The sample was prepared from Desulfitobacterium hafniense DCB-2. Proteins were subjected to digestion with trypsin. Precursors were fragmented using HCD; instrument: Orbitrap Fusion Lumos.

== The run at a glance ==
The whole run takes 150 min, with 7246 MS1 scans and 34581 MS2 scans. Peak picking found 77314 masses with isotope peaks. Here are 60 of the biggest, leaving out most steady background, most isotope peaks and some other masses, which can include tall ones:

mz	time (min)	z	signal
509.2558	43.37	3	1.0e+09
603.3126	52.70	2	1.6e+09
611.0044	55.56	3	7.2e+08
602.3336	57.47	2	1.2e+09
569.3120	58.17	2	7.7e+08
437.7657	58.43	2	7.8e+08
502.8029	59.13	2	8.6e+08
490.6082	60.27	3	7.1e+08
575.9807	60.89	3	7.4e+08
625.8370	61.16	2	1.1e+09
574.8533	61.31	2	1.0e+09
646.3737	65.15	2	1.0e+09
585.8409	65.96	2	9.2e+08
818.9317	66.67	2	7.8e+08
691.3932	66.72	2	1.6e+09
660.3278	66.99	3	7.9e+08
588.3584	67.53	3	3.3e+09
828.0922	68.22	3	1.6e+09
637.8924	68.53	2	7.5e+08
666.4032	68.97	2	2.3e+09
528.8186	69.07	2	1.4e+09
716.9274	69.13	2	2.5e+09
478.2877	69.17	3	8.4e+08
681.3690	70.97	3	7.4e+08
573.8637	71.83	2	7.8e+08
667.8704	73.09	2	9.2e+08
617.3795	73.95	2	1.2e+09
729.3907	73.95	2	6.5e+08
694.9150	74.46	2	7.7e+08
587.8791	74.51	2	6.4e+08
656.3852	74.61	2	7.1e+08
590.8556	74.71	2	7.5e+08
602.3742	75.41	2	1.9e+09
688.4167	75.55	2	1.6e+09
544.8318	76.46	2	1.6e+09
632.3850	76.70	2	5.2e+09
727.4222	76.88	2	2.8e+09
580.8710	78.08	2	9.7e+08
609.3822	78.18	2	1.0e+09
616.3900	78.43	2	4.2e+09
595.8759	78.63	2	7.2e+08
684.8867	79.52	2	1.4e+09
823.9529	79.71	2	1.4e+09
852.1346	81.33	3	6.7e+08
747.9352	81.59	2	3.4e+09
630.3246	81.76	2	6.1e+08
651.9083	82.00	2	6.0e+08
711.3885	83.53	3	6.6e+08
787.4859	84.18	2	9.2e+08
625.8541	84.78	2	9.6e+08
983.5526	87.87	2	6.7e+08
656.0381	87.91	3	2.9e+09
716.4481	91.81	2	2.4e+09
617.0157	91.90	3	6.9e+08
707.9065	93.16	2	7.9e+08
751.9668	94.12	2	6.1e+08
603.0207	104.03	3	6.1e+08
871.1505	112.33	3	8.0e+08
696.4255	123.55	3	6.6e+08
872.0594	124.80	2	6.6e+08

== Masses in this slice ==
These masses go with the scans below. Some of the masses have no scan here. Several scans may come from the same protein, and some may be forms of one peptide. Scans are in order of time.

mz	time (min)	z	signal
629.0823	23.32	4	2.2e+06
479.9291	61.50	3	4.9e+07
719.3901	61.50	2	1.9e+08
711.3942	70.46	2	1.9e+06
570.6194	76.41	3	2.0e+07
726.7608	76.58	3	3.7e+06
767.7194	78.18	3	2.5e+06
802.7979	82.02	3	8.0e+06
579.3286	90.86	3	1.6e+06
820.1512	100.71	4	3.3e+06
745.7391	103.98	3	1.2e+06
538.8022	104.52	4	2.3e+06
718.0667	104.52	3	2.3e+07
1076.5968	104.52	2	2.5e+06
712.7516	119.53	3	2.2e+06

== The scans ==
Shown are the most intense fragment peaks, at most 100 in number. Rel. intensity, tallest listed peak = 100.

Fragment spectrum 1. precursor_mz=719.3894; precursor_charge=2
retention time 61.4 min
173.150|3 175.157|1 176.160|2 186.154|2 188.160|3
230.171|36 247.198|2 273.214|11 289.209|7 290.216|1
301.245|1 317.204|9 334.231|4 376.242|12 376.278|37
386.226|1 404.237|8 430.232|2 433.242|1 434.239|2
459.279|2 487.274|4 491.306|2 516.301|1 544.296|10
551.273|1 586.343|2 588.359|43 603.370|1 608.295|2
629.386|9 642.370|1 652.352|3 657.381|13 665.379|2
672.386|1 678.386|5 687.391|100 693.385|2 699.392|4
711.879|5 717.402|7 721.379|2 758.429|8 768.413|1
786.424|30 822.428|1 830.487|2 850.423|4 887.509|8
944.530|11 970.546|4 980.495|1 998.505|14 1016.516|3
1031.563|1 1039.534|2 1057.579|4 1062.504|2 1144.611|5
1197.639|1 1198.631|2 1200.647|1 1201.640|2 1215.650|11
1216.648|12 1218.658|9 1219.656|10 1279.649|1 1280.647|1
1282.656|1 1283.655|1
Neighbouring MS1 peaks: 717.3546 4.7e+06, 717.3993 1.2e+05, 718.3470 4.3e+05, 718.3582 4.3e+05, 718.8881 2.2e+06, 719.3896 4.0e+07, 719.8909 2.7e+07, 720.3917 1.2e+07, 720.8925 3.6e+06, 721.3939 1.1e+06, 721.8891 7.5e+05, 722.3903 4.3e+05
Rank 1: (tmt)-SSM(ox)GLEPDK(tmt)
Confidence in the match: firm
Annotated peaks: 687.391 -> parent-CH4SO++; 588.359 -> y3; 376.278 -> y1; 230.171 -> tag ion; 786.424 -> b6-CH4SO; 998.505 -> b8-CH4SO; 657.381 -> b5-CH4SO; 376.242 -> a2; 544.296 -> b4-CH4SO; 317.204 -> b1; 404.237 -> b2; 887.509 -> y6; 717.402 -> y4; 289.209 -> a1; 1057.579 -> y8-CH4SO; 850.423 -> b6; 487.274 -> b3-CH4SO; 970.546 -> y7-CH4SO; 699.392 -> y4-H2O; 830.487 -> y5; 491.306 -> y2; 721.379 -> b5; 693.385 -> a5; 608.295 -> b4; 1062.504 -> b8; 386.226 -> b2-H2O; 822.428 -> a6; 551.273 -> b3

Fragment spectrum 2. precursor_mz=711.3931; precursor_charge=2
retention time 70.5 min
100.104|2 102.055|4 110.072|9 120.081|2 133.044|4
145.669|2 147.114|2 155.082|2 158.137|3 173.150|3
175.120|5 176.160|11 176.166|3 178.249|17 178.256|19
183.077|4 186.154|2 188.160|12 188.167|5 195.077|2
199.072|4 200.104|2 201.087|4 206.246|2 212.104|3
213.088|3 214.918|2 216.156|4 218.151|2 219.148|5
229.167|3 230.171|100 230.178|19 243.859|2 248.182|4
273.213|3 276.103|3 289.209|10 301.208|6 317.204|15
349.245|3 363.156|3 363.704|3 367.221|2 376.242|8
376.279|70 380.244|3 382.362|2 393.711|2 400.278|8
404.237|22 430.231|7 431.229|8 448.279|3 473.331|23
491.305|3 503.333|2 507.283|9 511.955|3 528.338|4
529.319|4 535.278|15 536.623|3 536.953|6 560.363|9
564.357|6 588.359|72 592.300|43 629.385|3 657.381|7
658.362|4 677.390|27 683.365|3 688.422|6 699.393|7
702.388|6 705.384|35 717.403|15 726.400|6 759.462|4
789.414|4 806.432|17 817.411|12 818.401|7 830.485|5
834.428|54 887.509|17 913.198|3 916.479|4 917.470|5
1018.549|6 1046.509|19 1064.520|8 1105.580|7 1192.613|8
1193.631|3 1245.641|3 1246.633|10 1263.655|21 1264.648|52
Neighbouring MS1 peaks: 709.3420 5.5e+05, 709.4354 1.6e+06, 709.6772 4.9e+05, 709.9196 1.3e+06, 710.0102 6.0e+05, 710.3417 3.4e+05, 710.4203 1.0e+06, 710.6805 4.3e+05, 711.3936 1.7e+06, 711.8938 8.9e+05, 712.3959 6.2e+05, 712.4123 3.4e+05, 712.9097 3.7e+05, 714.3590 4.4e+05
Against scan 1, this peptide measures about 15.99 Da lighter. Recurring here: scan 1's b1, b2, y1, y2, y3, y4, y5 and y6. Moved by the same mass: that scan's b3 to 535.278, b4 to 592.300, b5 to 705.384, b6 to 834.428, b8 to 1046.509.
Rank 1: (tmt)-SSMGLEPDK(tmt)
Confidence in the match: firm
Annotated peaks: 230.171 -> tag ion; 588.359 -> y3; 376.279 -> y1; 834.428 -> b6; 592.300 -> b4; 705.384 -> b5; 677.390 -> a5; 404.237 -> b2; 1046.509 -> b8; 806.432 -> a6; 887.509 -> y6; 535.278 -> b3; 717.403 -> y4; 317.204 -> b1; 289.209 -> a1; 507.283 -> a3; 376.242 -> a2; 1105.580 -> y8; 699.393 -> y4-H2O; 1018.549 -> y7; 702.388 -> parent-H2O++; 830.485 -> y5; 102.055 -> Imm-E; 213.088 -> int PD; 276.103 -> int SMG; 491.305 -> y2

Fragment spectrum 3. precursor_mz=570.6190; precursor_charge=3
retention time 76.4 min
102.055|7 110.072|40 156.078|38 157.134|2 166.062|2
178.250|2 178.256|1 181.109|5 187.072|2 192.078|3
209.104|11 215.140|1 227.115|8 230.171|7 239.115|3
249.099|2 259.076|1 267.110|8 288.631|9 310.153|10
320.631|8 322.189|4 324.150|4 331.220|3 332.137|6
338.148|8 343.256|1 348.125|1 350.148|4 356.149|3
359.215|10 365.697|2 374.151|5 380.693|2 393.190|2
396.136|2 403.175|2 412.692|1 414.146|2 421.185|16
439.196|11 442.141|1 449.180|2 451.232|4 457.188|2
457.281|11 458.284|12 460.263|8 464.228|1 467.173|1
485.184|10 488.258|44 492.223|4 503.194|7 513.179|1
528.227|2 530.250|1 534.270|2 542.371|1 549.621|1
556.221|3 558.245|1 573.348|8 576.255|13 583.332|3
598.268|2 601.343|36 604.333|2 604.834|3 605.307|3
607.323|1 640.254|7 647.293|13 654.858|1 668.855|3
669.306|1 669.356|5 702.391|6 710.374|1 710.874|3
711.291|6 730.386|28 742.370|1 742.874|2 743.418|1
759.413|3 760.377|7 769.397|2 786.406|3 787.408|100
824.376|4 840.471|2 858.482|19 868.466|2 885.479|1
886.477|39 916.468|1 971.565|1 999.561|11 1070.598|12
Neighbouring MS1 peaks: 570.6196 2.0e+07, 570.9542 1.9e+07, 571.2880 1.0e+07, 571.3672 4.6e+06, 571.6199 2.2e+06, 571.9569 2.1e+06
Rank 1: (tmt)-EELEGVLAHEM(ox)AH
Confidence in the match: firm
Annotated peaks: 787.408 -> b5; 488.258 -> b2; 110.072 -> Imm-H; 886.477 -> b6; 156.078 -> y1; 601.343 -> b3; 730.386 -> b4; 858.482 -> a6; 647.293 -> y6-CH4SO; 576.255 -> y5-CH4SO; 1070.598 -> b8; 999.561 -> b7; 439.196 -> y4-CH4SO; 209.104 -> y2-H2O; 310.153 -> y3-CH4SO; 485.184 -> y4-H2O; 359.215 -> b1; 288.631 -> y5-CH4SO++; 460.263 -> a2; 338.148 -> int AHE; 227.115 -> y2; 320.631 -> y5++; 573.348 -> a3; 267.110 -> int HE; 102.055 -> Imm-E; 503.194 -> y4; 640.254 -> y5; 230.171 -> tag ion; 760.377 -> y7-CH4SO; 711.291 -> y6; 702.391 -> a4; 374.151 -> y3; 669.356 -> b10++ isotope; 324.150 -> y6-CH4SO++; 451.232 -> int LAHE; 322.189 -> int LAH; 824.376 -> y7; 759.413 -> a5; 668.855 -> b10++; 331.220 -> a1; 604.834 -> b9++ isotope; 356.149 -> y6++; 583.332 -> b3-H2O; 239.115 -> int HE-CO; 769.397 -> b5-H2O; 414.146 -> int HEM(ox); 380.693 -> y7-CH4SO++; 396.136 -> int HEM(ox)-H2O; 249.099 -> int HE-H2O; 868.466 -> b6-H2O; 187.072 -> int EG; 604.333 -> b9++; 916.468 -> y9-CH4SO; 742.370 -> b11++; 412.692 -> y7++; 971.565 -> a7; 348.125 -> int EM(ox)A

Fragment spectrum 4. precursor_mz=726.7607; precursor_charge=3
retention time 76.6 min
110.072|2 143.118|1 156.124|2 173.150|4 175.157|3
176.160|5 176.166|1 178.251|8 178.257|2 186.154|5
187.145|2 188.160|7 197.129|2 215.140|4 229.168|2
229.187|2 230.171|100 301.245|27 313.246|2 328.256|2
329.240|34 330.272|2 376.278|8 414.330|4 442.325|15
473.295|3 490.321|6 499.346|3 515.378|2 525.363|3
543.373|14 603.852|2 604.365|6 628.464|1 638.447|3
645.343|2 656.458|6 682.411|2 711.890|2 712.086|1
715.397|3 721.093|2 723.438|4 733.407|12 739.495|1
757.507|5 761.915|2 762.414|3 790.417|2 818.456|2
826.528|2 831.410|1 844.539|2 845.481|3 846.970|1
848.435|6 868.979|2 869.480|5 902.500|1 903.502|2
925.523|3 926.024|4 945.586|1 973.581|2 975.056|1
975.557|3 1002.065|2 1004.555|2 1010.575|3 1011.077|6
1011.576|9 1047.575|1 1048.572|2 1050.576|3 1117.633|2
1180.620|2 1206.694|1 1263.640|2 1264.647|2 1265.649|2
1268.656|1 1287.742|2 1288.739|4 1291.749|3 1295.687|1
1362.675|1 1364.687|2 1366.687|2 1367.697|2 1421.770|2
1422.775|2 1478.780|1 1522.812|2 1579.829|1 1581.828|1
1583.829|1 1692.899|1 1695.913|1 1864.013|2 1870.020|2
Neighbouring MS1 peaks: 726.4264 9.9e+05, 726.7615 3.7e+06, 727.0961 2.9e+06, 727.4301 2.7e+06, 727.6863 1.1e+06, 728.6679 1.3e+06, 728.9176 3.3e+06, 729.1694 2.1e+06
Rank 1: (tmt)-VITLTSEK(tmt)DENNK(tmt)
Confidence in the match: firm
Annotated peaks: 230.171 -> tag ion; 329.240 -> b1; 301.245 -> a1; 442.325 -> b2; 543.373 -> b3; 733.407 -> y4; 376.278 -> y1; 490.321 -> y2; 848.435 -> y5; 604.365 -> y3; 656.458 -> b4; 757.507 -> b5; 926.024 -> y12++ isotope; 414.330 -> a2; 215.140 -> int IT; 723.438 -> b9++; 525.363 -> b3-H2O; 715.397 -> y4-H2O; 762.414 -> y9++ isotope; 925.523 -> y12++; 473.295 -> y2-NH3; 638.447 -> b4-H2O; 868.979 -> y11++; 187.145 -> int IT-CO; 761.915 -> y9++; 197.129 -> int IT-H2O; 818.456 -> y10++; 973.581 -> b7; 1522.812 -> y9; 1422.775 -> y8 isotope; 721.093 -> parent-NH3+++; 826.528 -> b6-H2O; 515.378 -> a3; 1421.770 -> y8; 844.539 -> b6; 945.586 -> a7; 831.410 -> y5-NH3; 628.464 -> a4; 739.495 -> b5-H2O

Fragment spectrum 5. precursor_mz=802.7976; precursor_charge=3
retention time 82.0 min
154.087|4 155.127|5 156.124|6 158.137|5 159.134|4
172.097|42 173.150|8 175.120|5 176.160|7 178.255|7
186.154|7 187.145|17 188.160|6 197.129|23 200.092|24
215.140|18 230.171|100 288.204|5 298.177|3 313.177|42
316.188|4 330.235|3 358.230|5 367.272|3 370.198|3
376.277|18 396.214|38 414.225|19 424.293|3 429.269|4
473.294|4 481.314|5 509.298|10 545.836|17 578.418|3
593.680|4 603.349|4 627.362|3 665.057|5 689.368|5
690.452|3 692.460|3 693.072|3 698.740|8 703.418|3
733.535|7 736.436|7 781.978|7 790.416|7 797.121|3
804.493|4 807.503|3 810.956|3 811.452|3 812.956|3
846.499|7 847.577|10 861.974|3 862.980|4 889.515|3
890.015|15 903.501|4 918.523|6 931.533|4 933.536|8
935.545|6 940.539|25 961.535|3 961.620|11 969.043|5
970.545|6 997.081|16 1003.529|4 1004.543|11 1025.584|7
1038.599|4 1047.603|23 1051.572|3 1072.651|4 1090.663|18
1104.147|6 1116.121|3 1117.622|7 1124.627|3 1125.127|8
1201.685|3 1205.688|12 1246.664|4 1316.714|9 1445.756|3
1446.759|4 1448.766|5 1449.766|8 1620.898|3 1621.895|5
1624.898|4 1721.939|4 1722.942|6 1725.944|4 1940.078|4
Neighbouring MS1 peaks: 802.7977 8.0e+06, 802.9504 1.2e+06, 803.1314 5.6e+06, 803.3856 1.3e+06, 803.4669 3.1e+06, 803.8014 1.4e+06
Rank 1: (tmt)-VITLTSEK(succ)DENNK(tmt)K(tmt)
Confidence in the match: speculative
Annotated peaks: 230.171 -> tag ion; 376.277 -> y1; 1090.663 -> y5; 545.836 -> y5++; 1205.688 -> y6; 961.620 -> y4; 847.577 -> y3; 1316.714 -> b9; 733.535 -> y2; 481.314 -> y4++; 603.349 -> y6++; 1072.651 -> y5-H2O; 1446.759 -> b10 isotope; 1445.756 -> b10; 367.272 -> y2++; 424.293 -> y3++; 797.121 -> parent-NH3+++; 1201.685 -> b8

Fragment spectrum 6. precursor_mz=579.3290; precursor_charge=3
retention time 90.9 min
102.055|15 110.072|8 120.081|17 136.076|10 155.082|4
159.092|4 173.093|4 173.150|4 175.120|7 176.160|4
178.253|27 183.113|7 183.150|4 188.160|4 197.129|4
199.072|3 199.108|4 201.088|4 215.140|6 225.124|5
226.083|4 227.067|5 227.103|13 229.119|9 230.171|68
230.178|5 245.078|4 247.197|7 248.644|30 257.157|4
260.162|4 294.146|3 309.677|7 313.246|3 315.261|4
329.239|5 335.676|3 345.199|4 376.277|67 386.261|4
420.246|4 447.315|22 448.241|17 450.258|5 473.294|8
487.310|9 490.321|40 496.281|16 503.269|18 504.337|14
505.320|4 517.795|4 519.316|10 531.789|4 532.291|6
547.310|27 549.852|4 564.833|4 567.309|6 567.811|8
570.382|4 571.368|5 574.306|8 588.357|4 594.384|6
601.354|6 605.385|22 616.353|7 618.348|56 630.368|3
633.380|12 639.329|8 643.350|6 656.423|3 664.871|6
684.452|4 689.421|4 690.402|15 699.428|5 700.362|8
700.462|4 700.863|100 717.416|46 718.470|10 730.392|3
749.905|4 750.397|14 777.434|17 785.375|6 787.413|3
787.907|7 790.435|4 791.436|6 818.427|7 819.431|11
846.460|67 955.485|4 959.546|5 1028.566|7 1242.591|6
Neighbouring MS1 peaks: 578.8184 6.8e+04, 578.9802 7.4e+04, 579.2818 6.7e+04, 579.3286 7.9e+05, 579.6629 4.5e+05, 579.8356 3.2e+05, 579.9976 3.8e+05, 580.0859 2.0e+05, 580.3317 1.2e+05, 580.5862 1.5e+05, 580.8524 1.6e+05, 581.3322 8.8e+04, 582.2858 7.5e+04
Rank 1: no confident match

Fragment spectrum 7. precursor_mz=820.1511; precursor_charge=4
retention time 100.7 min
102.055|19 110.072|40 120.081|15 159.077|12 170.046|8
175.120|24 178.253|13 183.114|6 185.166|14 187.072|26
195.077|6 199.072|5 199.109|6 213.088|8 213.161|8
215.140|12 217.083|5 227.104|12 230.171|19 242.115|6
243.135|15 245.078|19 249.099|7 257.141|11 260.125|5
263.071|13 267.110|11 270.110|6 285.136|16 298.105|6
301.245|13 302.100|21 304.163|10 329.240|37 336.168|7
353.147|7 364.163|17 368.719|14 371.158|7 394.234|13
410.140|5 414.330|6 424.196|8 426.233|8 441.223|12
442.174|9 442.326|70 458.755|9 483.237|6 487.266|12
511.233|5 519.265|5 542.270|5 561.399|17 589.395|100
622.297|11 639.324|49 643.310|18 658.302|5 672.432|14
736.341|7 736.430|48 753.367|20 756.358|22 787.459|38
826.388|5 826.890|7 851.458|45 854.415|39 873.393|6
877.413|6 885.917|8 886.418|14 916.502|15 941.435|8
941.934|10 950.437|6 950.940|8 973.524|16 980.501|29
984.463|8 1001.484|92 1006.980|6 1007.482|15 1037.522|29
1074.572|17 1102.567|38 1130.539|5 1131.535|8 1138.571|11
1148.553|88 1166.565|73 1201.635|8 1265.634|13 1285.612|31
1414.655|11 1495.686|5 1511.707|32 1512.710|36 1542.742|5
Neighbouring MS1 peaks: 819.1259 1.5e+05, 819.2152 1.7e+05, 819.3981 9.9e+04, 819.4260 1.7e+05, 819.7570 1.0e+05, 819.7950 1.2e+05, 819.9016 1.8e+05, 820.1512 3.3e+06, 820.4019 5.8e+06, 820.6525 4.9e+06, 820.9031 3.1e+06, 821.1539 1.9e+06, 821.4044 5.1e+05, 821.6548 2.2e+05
Rank 1: (tmt)-VLFM(ox)DEGEVLETGTPEHFFTNPTHER
Confidence in the match: firm
Annotated peaks: 589.395 -> b3; 1001.484 -> y8; 1148.553 -> y9; 1166.565 -> b8; 442.326 -> b2; 639.324 -> y5; 736.430 -> b4; 851.458 -> b5; 110.072 -> Imm-H; 854.415 -> y7; 1102.567 -> b8-CH4SO; 787.459 -> b5-CH4SO; 329.240 -> b1; 1512.710 -> y12 isotope; 1511.707 -> y12; 1285.612 -> y10; 1037.522 -> b7; 980.501 -> b6; 187.072 -> int EG; 175.120 -> y1; 756.358 -> y12++; 302.100 -> int DEG; 753.367 -> y6; 245.078 -> int DE; 230.171 -> tag ion; 102.055 -> Imm-E; 643.310 -> y10++; 364.163 -> int PEH; 561.399 -> a3; 285.136 -> int HF; 973.524 -> b7-CH4SO; 243.135 -> int LE; 916.502 -> b6-CH4SO; 120.081 -> Imm-F; 185.166 -> int VL-CO; 672.432 -> b4-CH4SO; 886.418 -> y15++ isotope; 1265.634 -> b9; 301.245 -> a1; 263.071 -> int M(ox)D; 441.223 -> y3; 215.140 -> int LE-CO; 227.104 -> int PE; 159.077 -> int TG; 257.141 -> int HF-CO; 1138.571 -> a8; 267.110 -> int EH; 1414.655 -> y11; 622.297 -> y5-NH3; 941.934 -> y16-NH3++; 304.163 -> y2; 213.161 -> int VL; 1131.535 -> y9-NH3; 424.196 -> y3-NH3; 950.940 -> y16++ isotope; 1201.635 -> b9-CH4SO; 885.917 -> y15++; 941.435 -> y16-H2O++; 984.463 -> y8-NH3; 336.168 -> int PTH; 736.341 -> y6-NH3; 249.099 -> int EH-H2O; 826.890 -> y14-H2O++ isotope; 199.109 -> int TP; 414.330 -> a2; 950.437 -> y16++; 1006.980 -> y17++; 242.115 -> int TGT-H2O; 260.125 -> int TGT; 542.270 -> y4; 410.140 -> int FM(ox)D; 658.302 -> int PEHFF; 826.388 -> y14-H2O++; 511.233 -> int PEHF; 217.083 -> int DE-CO; 1130.539 -> y9-H2O

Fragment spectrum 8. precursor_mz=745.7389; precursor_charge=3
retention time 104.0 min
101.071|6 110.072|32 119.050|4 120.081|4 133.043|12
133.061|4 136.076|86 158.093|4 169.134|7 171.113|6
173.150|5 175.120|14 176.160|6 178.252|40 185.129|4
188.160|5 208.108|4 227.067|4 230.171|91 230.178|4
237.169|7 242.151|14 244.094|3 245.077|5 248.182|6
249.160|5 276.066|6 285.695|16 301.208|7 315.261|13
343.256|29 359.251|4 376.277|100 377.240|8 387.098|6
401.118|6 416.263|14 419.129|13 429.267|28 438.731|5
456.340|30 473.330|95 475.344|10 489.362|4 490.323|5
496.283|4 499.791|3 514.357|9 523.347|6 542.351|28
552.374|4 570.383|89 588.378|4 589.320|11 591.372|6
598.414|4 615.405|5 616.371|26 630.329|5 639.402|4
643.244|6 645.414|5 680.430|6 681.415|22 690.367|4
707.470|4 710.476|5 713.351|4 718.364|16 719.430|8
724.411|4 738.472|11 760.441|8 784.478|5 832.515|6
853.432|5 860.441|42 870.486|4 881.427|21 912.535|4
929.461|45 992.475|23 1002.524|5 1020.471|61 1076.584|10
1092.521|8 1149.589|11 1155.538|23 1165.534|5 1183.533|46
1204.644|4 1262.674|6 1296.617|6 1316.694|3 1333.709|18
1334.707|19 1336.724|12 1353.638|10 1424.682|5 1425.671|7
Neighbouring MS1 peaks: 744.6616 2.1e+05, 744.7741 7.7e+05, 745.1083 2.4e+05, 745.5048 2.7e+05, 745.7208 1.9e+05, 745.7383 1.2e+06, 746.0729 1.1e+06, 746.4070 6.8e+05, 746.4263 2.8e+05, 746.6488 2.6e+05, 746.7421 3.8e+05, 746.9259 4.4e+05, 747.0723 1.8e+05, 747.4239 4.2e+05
Rank 1: (tmt)-ILC(cam)EDC(cam)YIGALQPPK(tmt)
Confidence in the match: firm
Annotated peaks: 376.277 -> y1; 473.330 -> y2; 230.171 -> tag ion; 570.383 -> y3; 136.076 -> Imm-Y; 1020.471 -> b6; 1183.533 -> b7; 860.441 -> b5; 456.340 -> b2; 343.256 -> b1; 616.371 -> b3; 992.475 -> a6; 1155.538 -> a7; 681.415 -> y4-NH3; 881.427 -> y13-H2O++; 285.695 -> y3++; 242.151 -> int LQ; 315.261 -> a1; 133.043 -> Imm-C(cam); 1353.638 -> b9; 237.169 -> y2++; 171.113 -> int IG; 101.071 -> Imm-Q; 276.066 -> int DC(cam); 680.430 -> y4-H2O; 1296.617 -> b8; 1424.682 -> b10; 245.077 -> int ED; 1165.534 -> b7-H2O; 552.374 -> y3-H2O; 588.378 -> a3; 359.251 -> y1-NH3; 227.067 -> int ED-H2O; 185.129 -> int AL

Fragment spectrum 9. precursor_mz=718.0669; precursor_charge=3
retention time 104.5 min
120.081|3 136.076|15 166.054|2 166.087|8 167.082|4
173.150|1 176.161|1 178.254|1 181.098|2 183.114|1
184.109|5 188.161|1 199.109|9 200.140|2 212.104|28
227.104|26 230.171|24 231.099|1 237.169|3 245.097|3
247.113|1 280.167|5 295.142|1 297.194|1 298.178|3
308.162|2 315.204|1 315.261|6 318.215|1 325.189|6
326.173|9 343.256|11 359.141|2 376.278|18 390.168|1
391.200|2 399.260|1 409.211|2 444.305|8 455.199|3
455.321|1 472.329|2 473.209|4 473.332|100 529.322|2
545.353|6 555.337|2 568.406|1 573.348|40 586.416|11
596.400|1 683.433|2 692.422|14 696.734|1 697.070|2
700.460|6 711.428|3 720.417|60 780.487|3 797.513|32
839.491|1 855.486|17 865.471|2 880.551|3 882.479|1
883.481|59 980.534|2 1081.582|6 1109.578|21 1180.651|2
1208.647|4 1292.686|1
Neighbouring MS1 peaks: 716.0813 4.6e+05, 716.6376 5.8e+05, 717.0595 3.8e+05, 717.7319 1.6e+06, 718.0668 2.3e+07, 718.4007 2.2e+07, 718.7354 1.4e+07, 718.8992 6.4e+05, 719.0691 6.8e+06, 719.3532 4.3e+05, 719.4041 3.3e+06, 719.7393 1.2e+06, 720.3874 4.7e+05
Rank 1: (tmt)-ITEFYPEVM(ox)PNLPK(tmt)
Confidence in the match: firm
Annotated peaks: 473.332 -> y2; 720.417 -> b4; 883.481 -> b5; 573.348 -> b3; 797.513 -> y5; 212.104 -> int PN; 227.104 -> int PE; 230.171 -> tag ion; 1109.578 -> b7; 376.278 -> y1; 855.486 -> a5; 136.076 -> Imm-Y; 692.422 -> a4; 586.416 -> y3; 343.256 -> b1; 199.109 -> int PE-CO; 326.173 -> int PEV; 444.305 -> b2; 325.189 -> int PNL; 315.261 -> a1; 545.353 -> a3; 700.460 -> y4; 1081.582 -> a7; 184.109 -> int PN-CO; 1208.647 -> b8; 473.209 -> int PEVM(ox); 237.169 -> y2++; 245.097 -> int M(ox)P; 120.081 -> Imm-F; 780.487 -> y5-NH3; 880.551 -> y6-CH4SO; 1180.651 -> a8; 697.070 -> parent-CH4SO+++ isotope; 980.534 -> b6; 308.162 -> int PEV-H2O; 683.433 -> y4-NH3; 555.337 -> b3-H2O; 865.471 -> b5-H2O; 359.141 -> int M(ox)PN; 390.168 -> int YPE; 399.260 -> y5++; 247.113 -> int VM(ox); 568.406 -> y3-H2O; 696.734 -> parent-CH4SO+++; 231.099 -> int TE; 455.321 -> y2-H2O

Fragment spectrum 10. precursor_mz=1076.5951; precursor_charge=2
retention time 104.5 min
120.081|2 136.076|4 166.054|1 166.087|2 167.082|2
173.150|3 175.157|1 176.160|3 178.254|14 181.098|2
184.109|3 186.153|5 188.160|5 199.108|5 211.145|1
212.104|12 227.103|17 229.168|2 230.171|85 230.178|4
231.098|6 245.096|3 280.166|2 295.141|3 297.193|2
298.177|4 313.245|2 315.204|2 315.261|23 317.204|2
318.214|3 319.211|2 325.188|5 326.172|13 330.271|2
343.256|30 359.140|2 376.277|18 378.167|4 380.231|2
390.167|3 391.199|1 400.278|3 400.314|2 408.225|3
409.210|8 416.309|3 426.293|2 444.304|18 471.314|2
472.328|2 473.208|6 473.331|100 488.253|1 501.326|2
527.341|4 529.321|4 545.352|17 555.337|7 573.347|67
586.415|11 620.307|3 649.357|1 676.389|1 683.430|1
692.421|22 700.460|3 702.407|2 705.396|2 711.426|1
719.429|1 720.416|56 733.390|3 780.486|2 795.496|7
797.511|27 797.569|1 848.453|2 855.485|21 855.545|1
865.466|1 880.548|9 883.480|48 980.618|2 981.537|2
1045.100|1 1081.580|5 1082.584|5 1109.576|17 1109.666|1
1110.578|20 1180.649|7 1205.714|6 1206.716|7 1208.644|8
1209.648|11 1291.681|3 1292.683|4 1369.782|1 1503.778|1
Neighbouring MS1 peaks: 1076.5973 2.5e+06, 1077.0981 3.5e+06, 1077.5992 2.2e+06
Same neutral mass as scan 9, at another charge and at about the same time. The peaks in common include that scan's b5, b7, b8, y1, y2, y3, y4 and y5.
Rank 1: (tmt)-ITEFYPEVM(ox)PNLPK(tmt)
Confidence in the match: firm
Annotated peaks: 473.331 -> y2; 230.171 -> tag ion; 573.347 -> b3; 720.416 -> b4; 883.480 -> b5; 343.256 -> b1; 797.511 -> y5; 315.261 -> a1; 692.421 -> a4; 855.485 -> a5; 1110.578 -> b7 isotope; 376.277 -> y1; 444.304 -> b2; 1109.576 -> b7; 227.103 -> int PE; 545.352 -> a3; 326.172 -> int PEV; 212.104 -> int PN; 1209.648 -> b8 isotope; 586.415 -> y3; 880.548 -> y6-CH4SO; 1208.644 -> b8; 555.337 -> b3-H2O; 1180.649 -> a8; 1206.716 -> y9-CH4SO isotope; 473.208 -> int PEVM(ox); 231.098 -> int TE; 1205.714 -> y9-CH4SO; 1082.584 -> a7 isotope; 325.188 -> int PNL; 199.108 -> int PE-CO; 1081.580 -> a7; 136.076 -> Imm-Y; 378.167 -> int TEF; 390.167 -> int YPE; 416.309 -> a2; 184.109 -> int PN-CO; 245.096 -> int M(ox)P; 700.460 -> y4; 1291.681 -> b9-CH4SO; 426.293 -> b2-H2O; 120.081 -> Imm-F; 780.486 -> y5-NH3; 359.140 -> int M(ox)PN; 702.407 -> b4-H2O; 865.466 -> b5-H2O; 683.430 -> y4-NH3; 211.145 -> int LP

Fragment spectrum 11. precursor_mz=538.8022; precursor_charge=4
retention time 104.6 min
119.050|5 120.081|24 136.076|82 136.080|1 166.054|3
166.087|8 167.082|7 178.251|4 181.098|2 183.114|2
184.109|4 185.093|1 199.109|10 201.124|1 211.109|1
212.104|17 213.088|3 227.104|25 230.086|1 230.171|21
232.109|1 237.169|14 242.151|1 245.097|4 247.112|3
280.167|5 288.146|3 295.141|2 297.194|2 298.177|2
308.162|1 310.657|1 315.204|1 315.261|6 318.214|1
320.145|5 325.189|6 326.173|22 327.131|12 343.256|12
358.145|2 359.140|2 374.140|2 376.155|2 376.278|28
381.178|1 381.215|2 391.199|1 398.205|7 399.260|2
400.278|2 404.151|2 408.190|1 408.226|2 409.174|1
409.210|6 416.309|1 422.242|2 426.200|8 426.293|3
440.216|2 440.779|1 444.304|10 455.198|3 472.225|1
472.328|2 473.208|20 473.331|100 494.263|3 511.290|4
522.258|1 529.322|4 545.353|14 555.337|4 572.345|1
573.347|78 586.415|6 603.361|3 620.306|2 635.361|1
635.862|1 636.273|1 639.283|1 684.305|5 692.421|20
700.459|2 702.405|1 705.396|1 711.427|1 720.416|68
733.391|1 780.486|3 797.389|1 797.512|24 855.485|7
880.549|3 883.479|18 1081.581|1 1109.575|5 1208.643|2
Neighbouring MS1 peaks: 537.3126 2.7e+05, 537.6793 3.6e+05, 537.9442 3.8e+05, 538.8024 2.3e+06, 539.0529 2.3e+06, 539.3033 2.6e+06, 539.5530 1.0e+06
Same neutral mass as scan 9, in a different charge state and at about the same time. The peaks in common include that scan's b8, y1, y2, y2++, y3, y4, y5 and y5++.
Rank 1: (tmt)-ITEFYPEVM(ox)PNLPK(tmt)
Confidence in the match: firm
Annotated peaks: 473.331 -> y2; 136.076 -> Imm-Y; 573.347 -> b3; 720.416 -> b4; 376.278 -> y1; 227.104 -> int PE; 120.081 -> Imm-F; 797.512 -> y5; 326.173 -> int PEV; 230.171 -> tag ion; 473.208 -> int PEVM(ox); 692.421 -> a4; 883.479 -> b5; 212.104 -> int PN; 237.169 -> y2++; 545.353 -> a3; 343.256 -> b1; 444.304 -> b2; 199.109 -> int PE-CO; 855.485 -> a5; 586.415 -> y3; 325.189 -> int PNL; 315.261 -> a1; 1109.575 -> b7; 684.305 -> int PEVM(ox)PN; 555.337 -> b3-H2O; 245.097 -> int M(ox)P; 184.109 -> int PN-CO; 426.293 -> b2-H2O; 780.486 -> y5-NH3; 603.361 -> y9-CH4SO++; 880.549 -> y6-CH4SO; 247.112 -> int VM(ox); 700.459 -> y4; 359.140 -> int M(ox)PN; 358.145 -> int EVM(ox)-H2O; 376.155 -> int EVM(ox); 399.260 -> y5++; 1208.643 -> b8; 422.242 -> int PNLP; 702.405 -> b4-H2O; 308.162 -> int PEV-H2O; 1081.581 -> a7; 635.862 -> y9++ isotope; 416.309 -> a2; 635.361 -> y9++; 472.225 -> int M(ox)PNL

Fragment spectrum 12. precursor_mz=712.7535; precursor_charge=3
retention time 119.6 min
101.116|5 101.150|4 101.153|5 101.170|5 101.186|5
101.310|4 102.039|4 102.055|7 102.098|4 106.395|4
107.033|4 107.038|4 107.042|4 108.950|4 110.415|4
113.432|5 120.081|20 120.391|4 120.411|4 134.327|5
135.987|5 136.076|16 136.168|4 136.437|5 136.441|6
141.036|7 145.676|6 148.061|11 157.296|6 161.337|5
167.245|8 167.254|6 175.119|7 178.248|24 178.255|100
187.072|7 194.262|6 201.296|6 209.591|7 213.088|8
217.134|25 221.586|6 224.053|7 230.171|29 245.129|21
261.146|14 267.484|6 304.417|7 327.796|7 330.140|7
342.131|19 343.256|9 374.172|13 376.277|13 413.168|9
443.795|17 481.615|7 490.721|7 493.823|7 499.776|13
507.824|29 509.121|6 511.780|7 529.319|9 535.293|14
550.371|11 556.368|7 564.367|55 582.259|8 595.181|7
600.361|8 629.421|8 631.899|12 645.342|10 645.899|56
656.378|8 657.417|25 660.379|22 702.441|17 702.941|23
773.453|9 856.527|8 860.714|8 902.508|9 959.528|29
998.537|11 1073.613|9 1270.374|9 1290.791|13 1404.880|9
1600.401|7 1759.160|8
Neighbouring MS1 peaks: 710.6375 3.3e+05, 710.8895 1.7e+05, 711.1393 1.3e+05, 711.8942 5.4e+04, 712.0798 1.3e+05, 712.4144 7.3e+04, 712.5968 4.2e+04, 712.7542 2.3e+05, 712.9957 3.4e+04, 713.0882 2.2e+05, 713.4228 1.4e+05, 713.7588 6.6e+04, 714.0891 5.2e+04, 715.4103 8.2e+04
Rank 1: (tmt)-K(tmt)IGEQIYIVPFELE
Confidence in the match: firm
Annotated peaks: 645.899 -> b7++; 564.367 -> b6++; 507.824 -> b5++; 230.171 -> tag ion; 702.941 -> b8++ isotope; 120.081 -> Imm-F; 702.441 -> b8++; 443.795 -> b4++; 136.076 -> Imm-Y; 261.146 -> y2; 1290.791 -> b7; 374.172 -> int PFE; 148.061 -> y1; 102.055 -> Imm-E

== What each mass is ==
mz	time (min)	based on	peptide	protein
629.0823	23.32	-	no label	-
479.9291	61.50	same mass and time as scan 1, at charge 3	(tmt)-SSM(ox)GLEPDK(tmt)	4Fe-4S ferredoxin iron-sulfur binding domain protein (B8FRK2)
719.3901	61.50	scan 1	(tmt)-SSM(ox)GLEPDK(tmt)	4Fe-4S ferredoxin iron-sulfur binding domain protein (B8FRK2)
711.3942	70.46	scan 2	(tmt)-SSMGLEPDK(tmt)	4Fe-4S ferredoxin iron-sulfur binding domain protein (B8FRK2)
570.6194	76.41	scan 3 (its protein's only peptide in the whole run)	(tmt)-EELEGVLAHEM(ox)AH	htpX (rests on one peptide)
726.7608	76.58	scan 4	(tmt)-VITLTSEK(tmt)DENNK(tmt)	4Fe-4S ferredoxin iron-sulfur binding domain protein (B8FRK2)
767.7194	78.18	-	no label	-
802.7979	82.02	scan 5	(tmt)-VITLTSEK(succ)DENNK(tmt)K(tmt) (only a guess)	4Fe-4S ferredoxin iron-sulfur binding domain protein (B8FRK2), if the peptide is right
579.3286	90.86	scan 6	no label	-
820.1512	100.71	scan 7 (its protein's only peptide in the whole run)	(tmt)-VLFM(ox)DEGEVLETGTPEHFFTNPTHER	ABC transporter related (B8FZM8) (rests on one peptide)
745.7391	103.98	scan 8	(tmt)-ILC(cam)EDC(cam)YIGALQPPK(tmt)	LIM zinc-binding domain-containing protein (B8FUF4)
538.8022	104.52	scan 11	(tmt)-ITEFYPEVM(ox)PNLPK(tmt)	4Fe-4S ferredoxin iron-sulfur binding domain protein (B8FRK2)
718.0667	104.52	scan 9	(tmt)-ITEFYPEVM(ox)PNLPK(tmt)	4Fe-4S ferredoxin iron-sulfur binding domain protein (B8FRK2)
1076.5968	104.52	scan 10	(tmt)-ITEFYPEVM(ox)PNLPK(tmt)	4Fe-4S ferredoxin iron-sulfur binding domain protein (B8FRK2)
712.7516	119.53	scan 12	(tmt)-K(tmt)IGEQIYIVPFELE	LIM zinc-binding domain-containing protein (B8FUF4)

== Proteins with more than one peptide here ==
- Scans 1, 2, 4, 9, 10 and 11: 3 peptides of 4Fe-4S ferredoxin iron-sulfur binding domain protein (Dhaf_3746, B8FRK2). These scans cover residues 22-35, 39-47 and 62-74 of its 135 residues. Scan 5 may belong here too.
- Scans 8 and 12: 2 peptides of LIM zinc-binding domain-containing protein (Dhaf_2541, B8FUF4). These scans cover residues 22-36 and 111-124 of its 124 residues.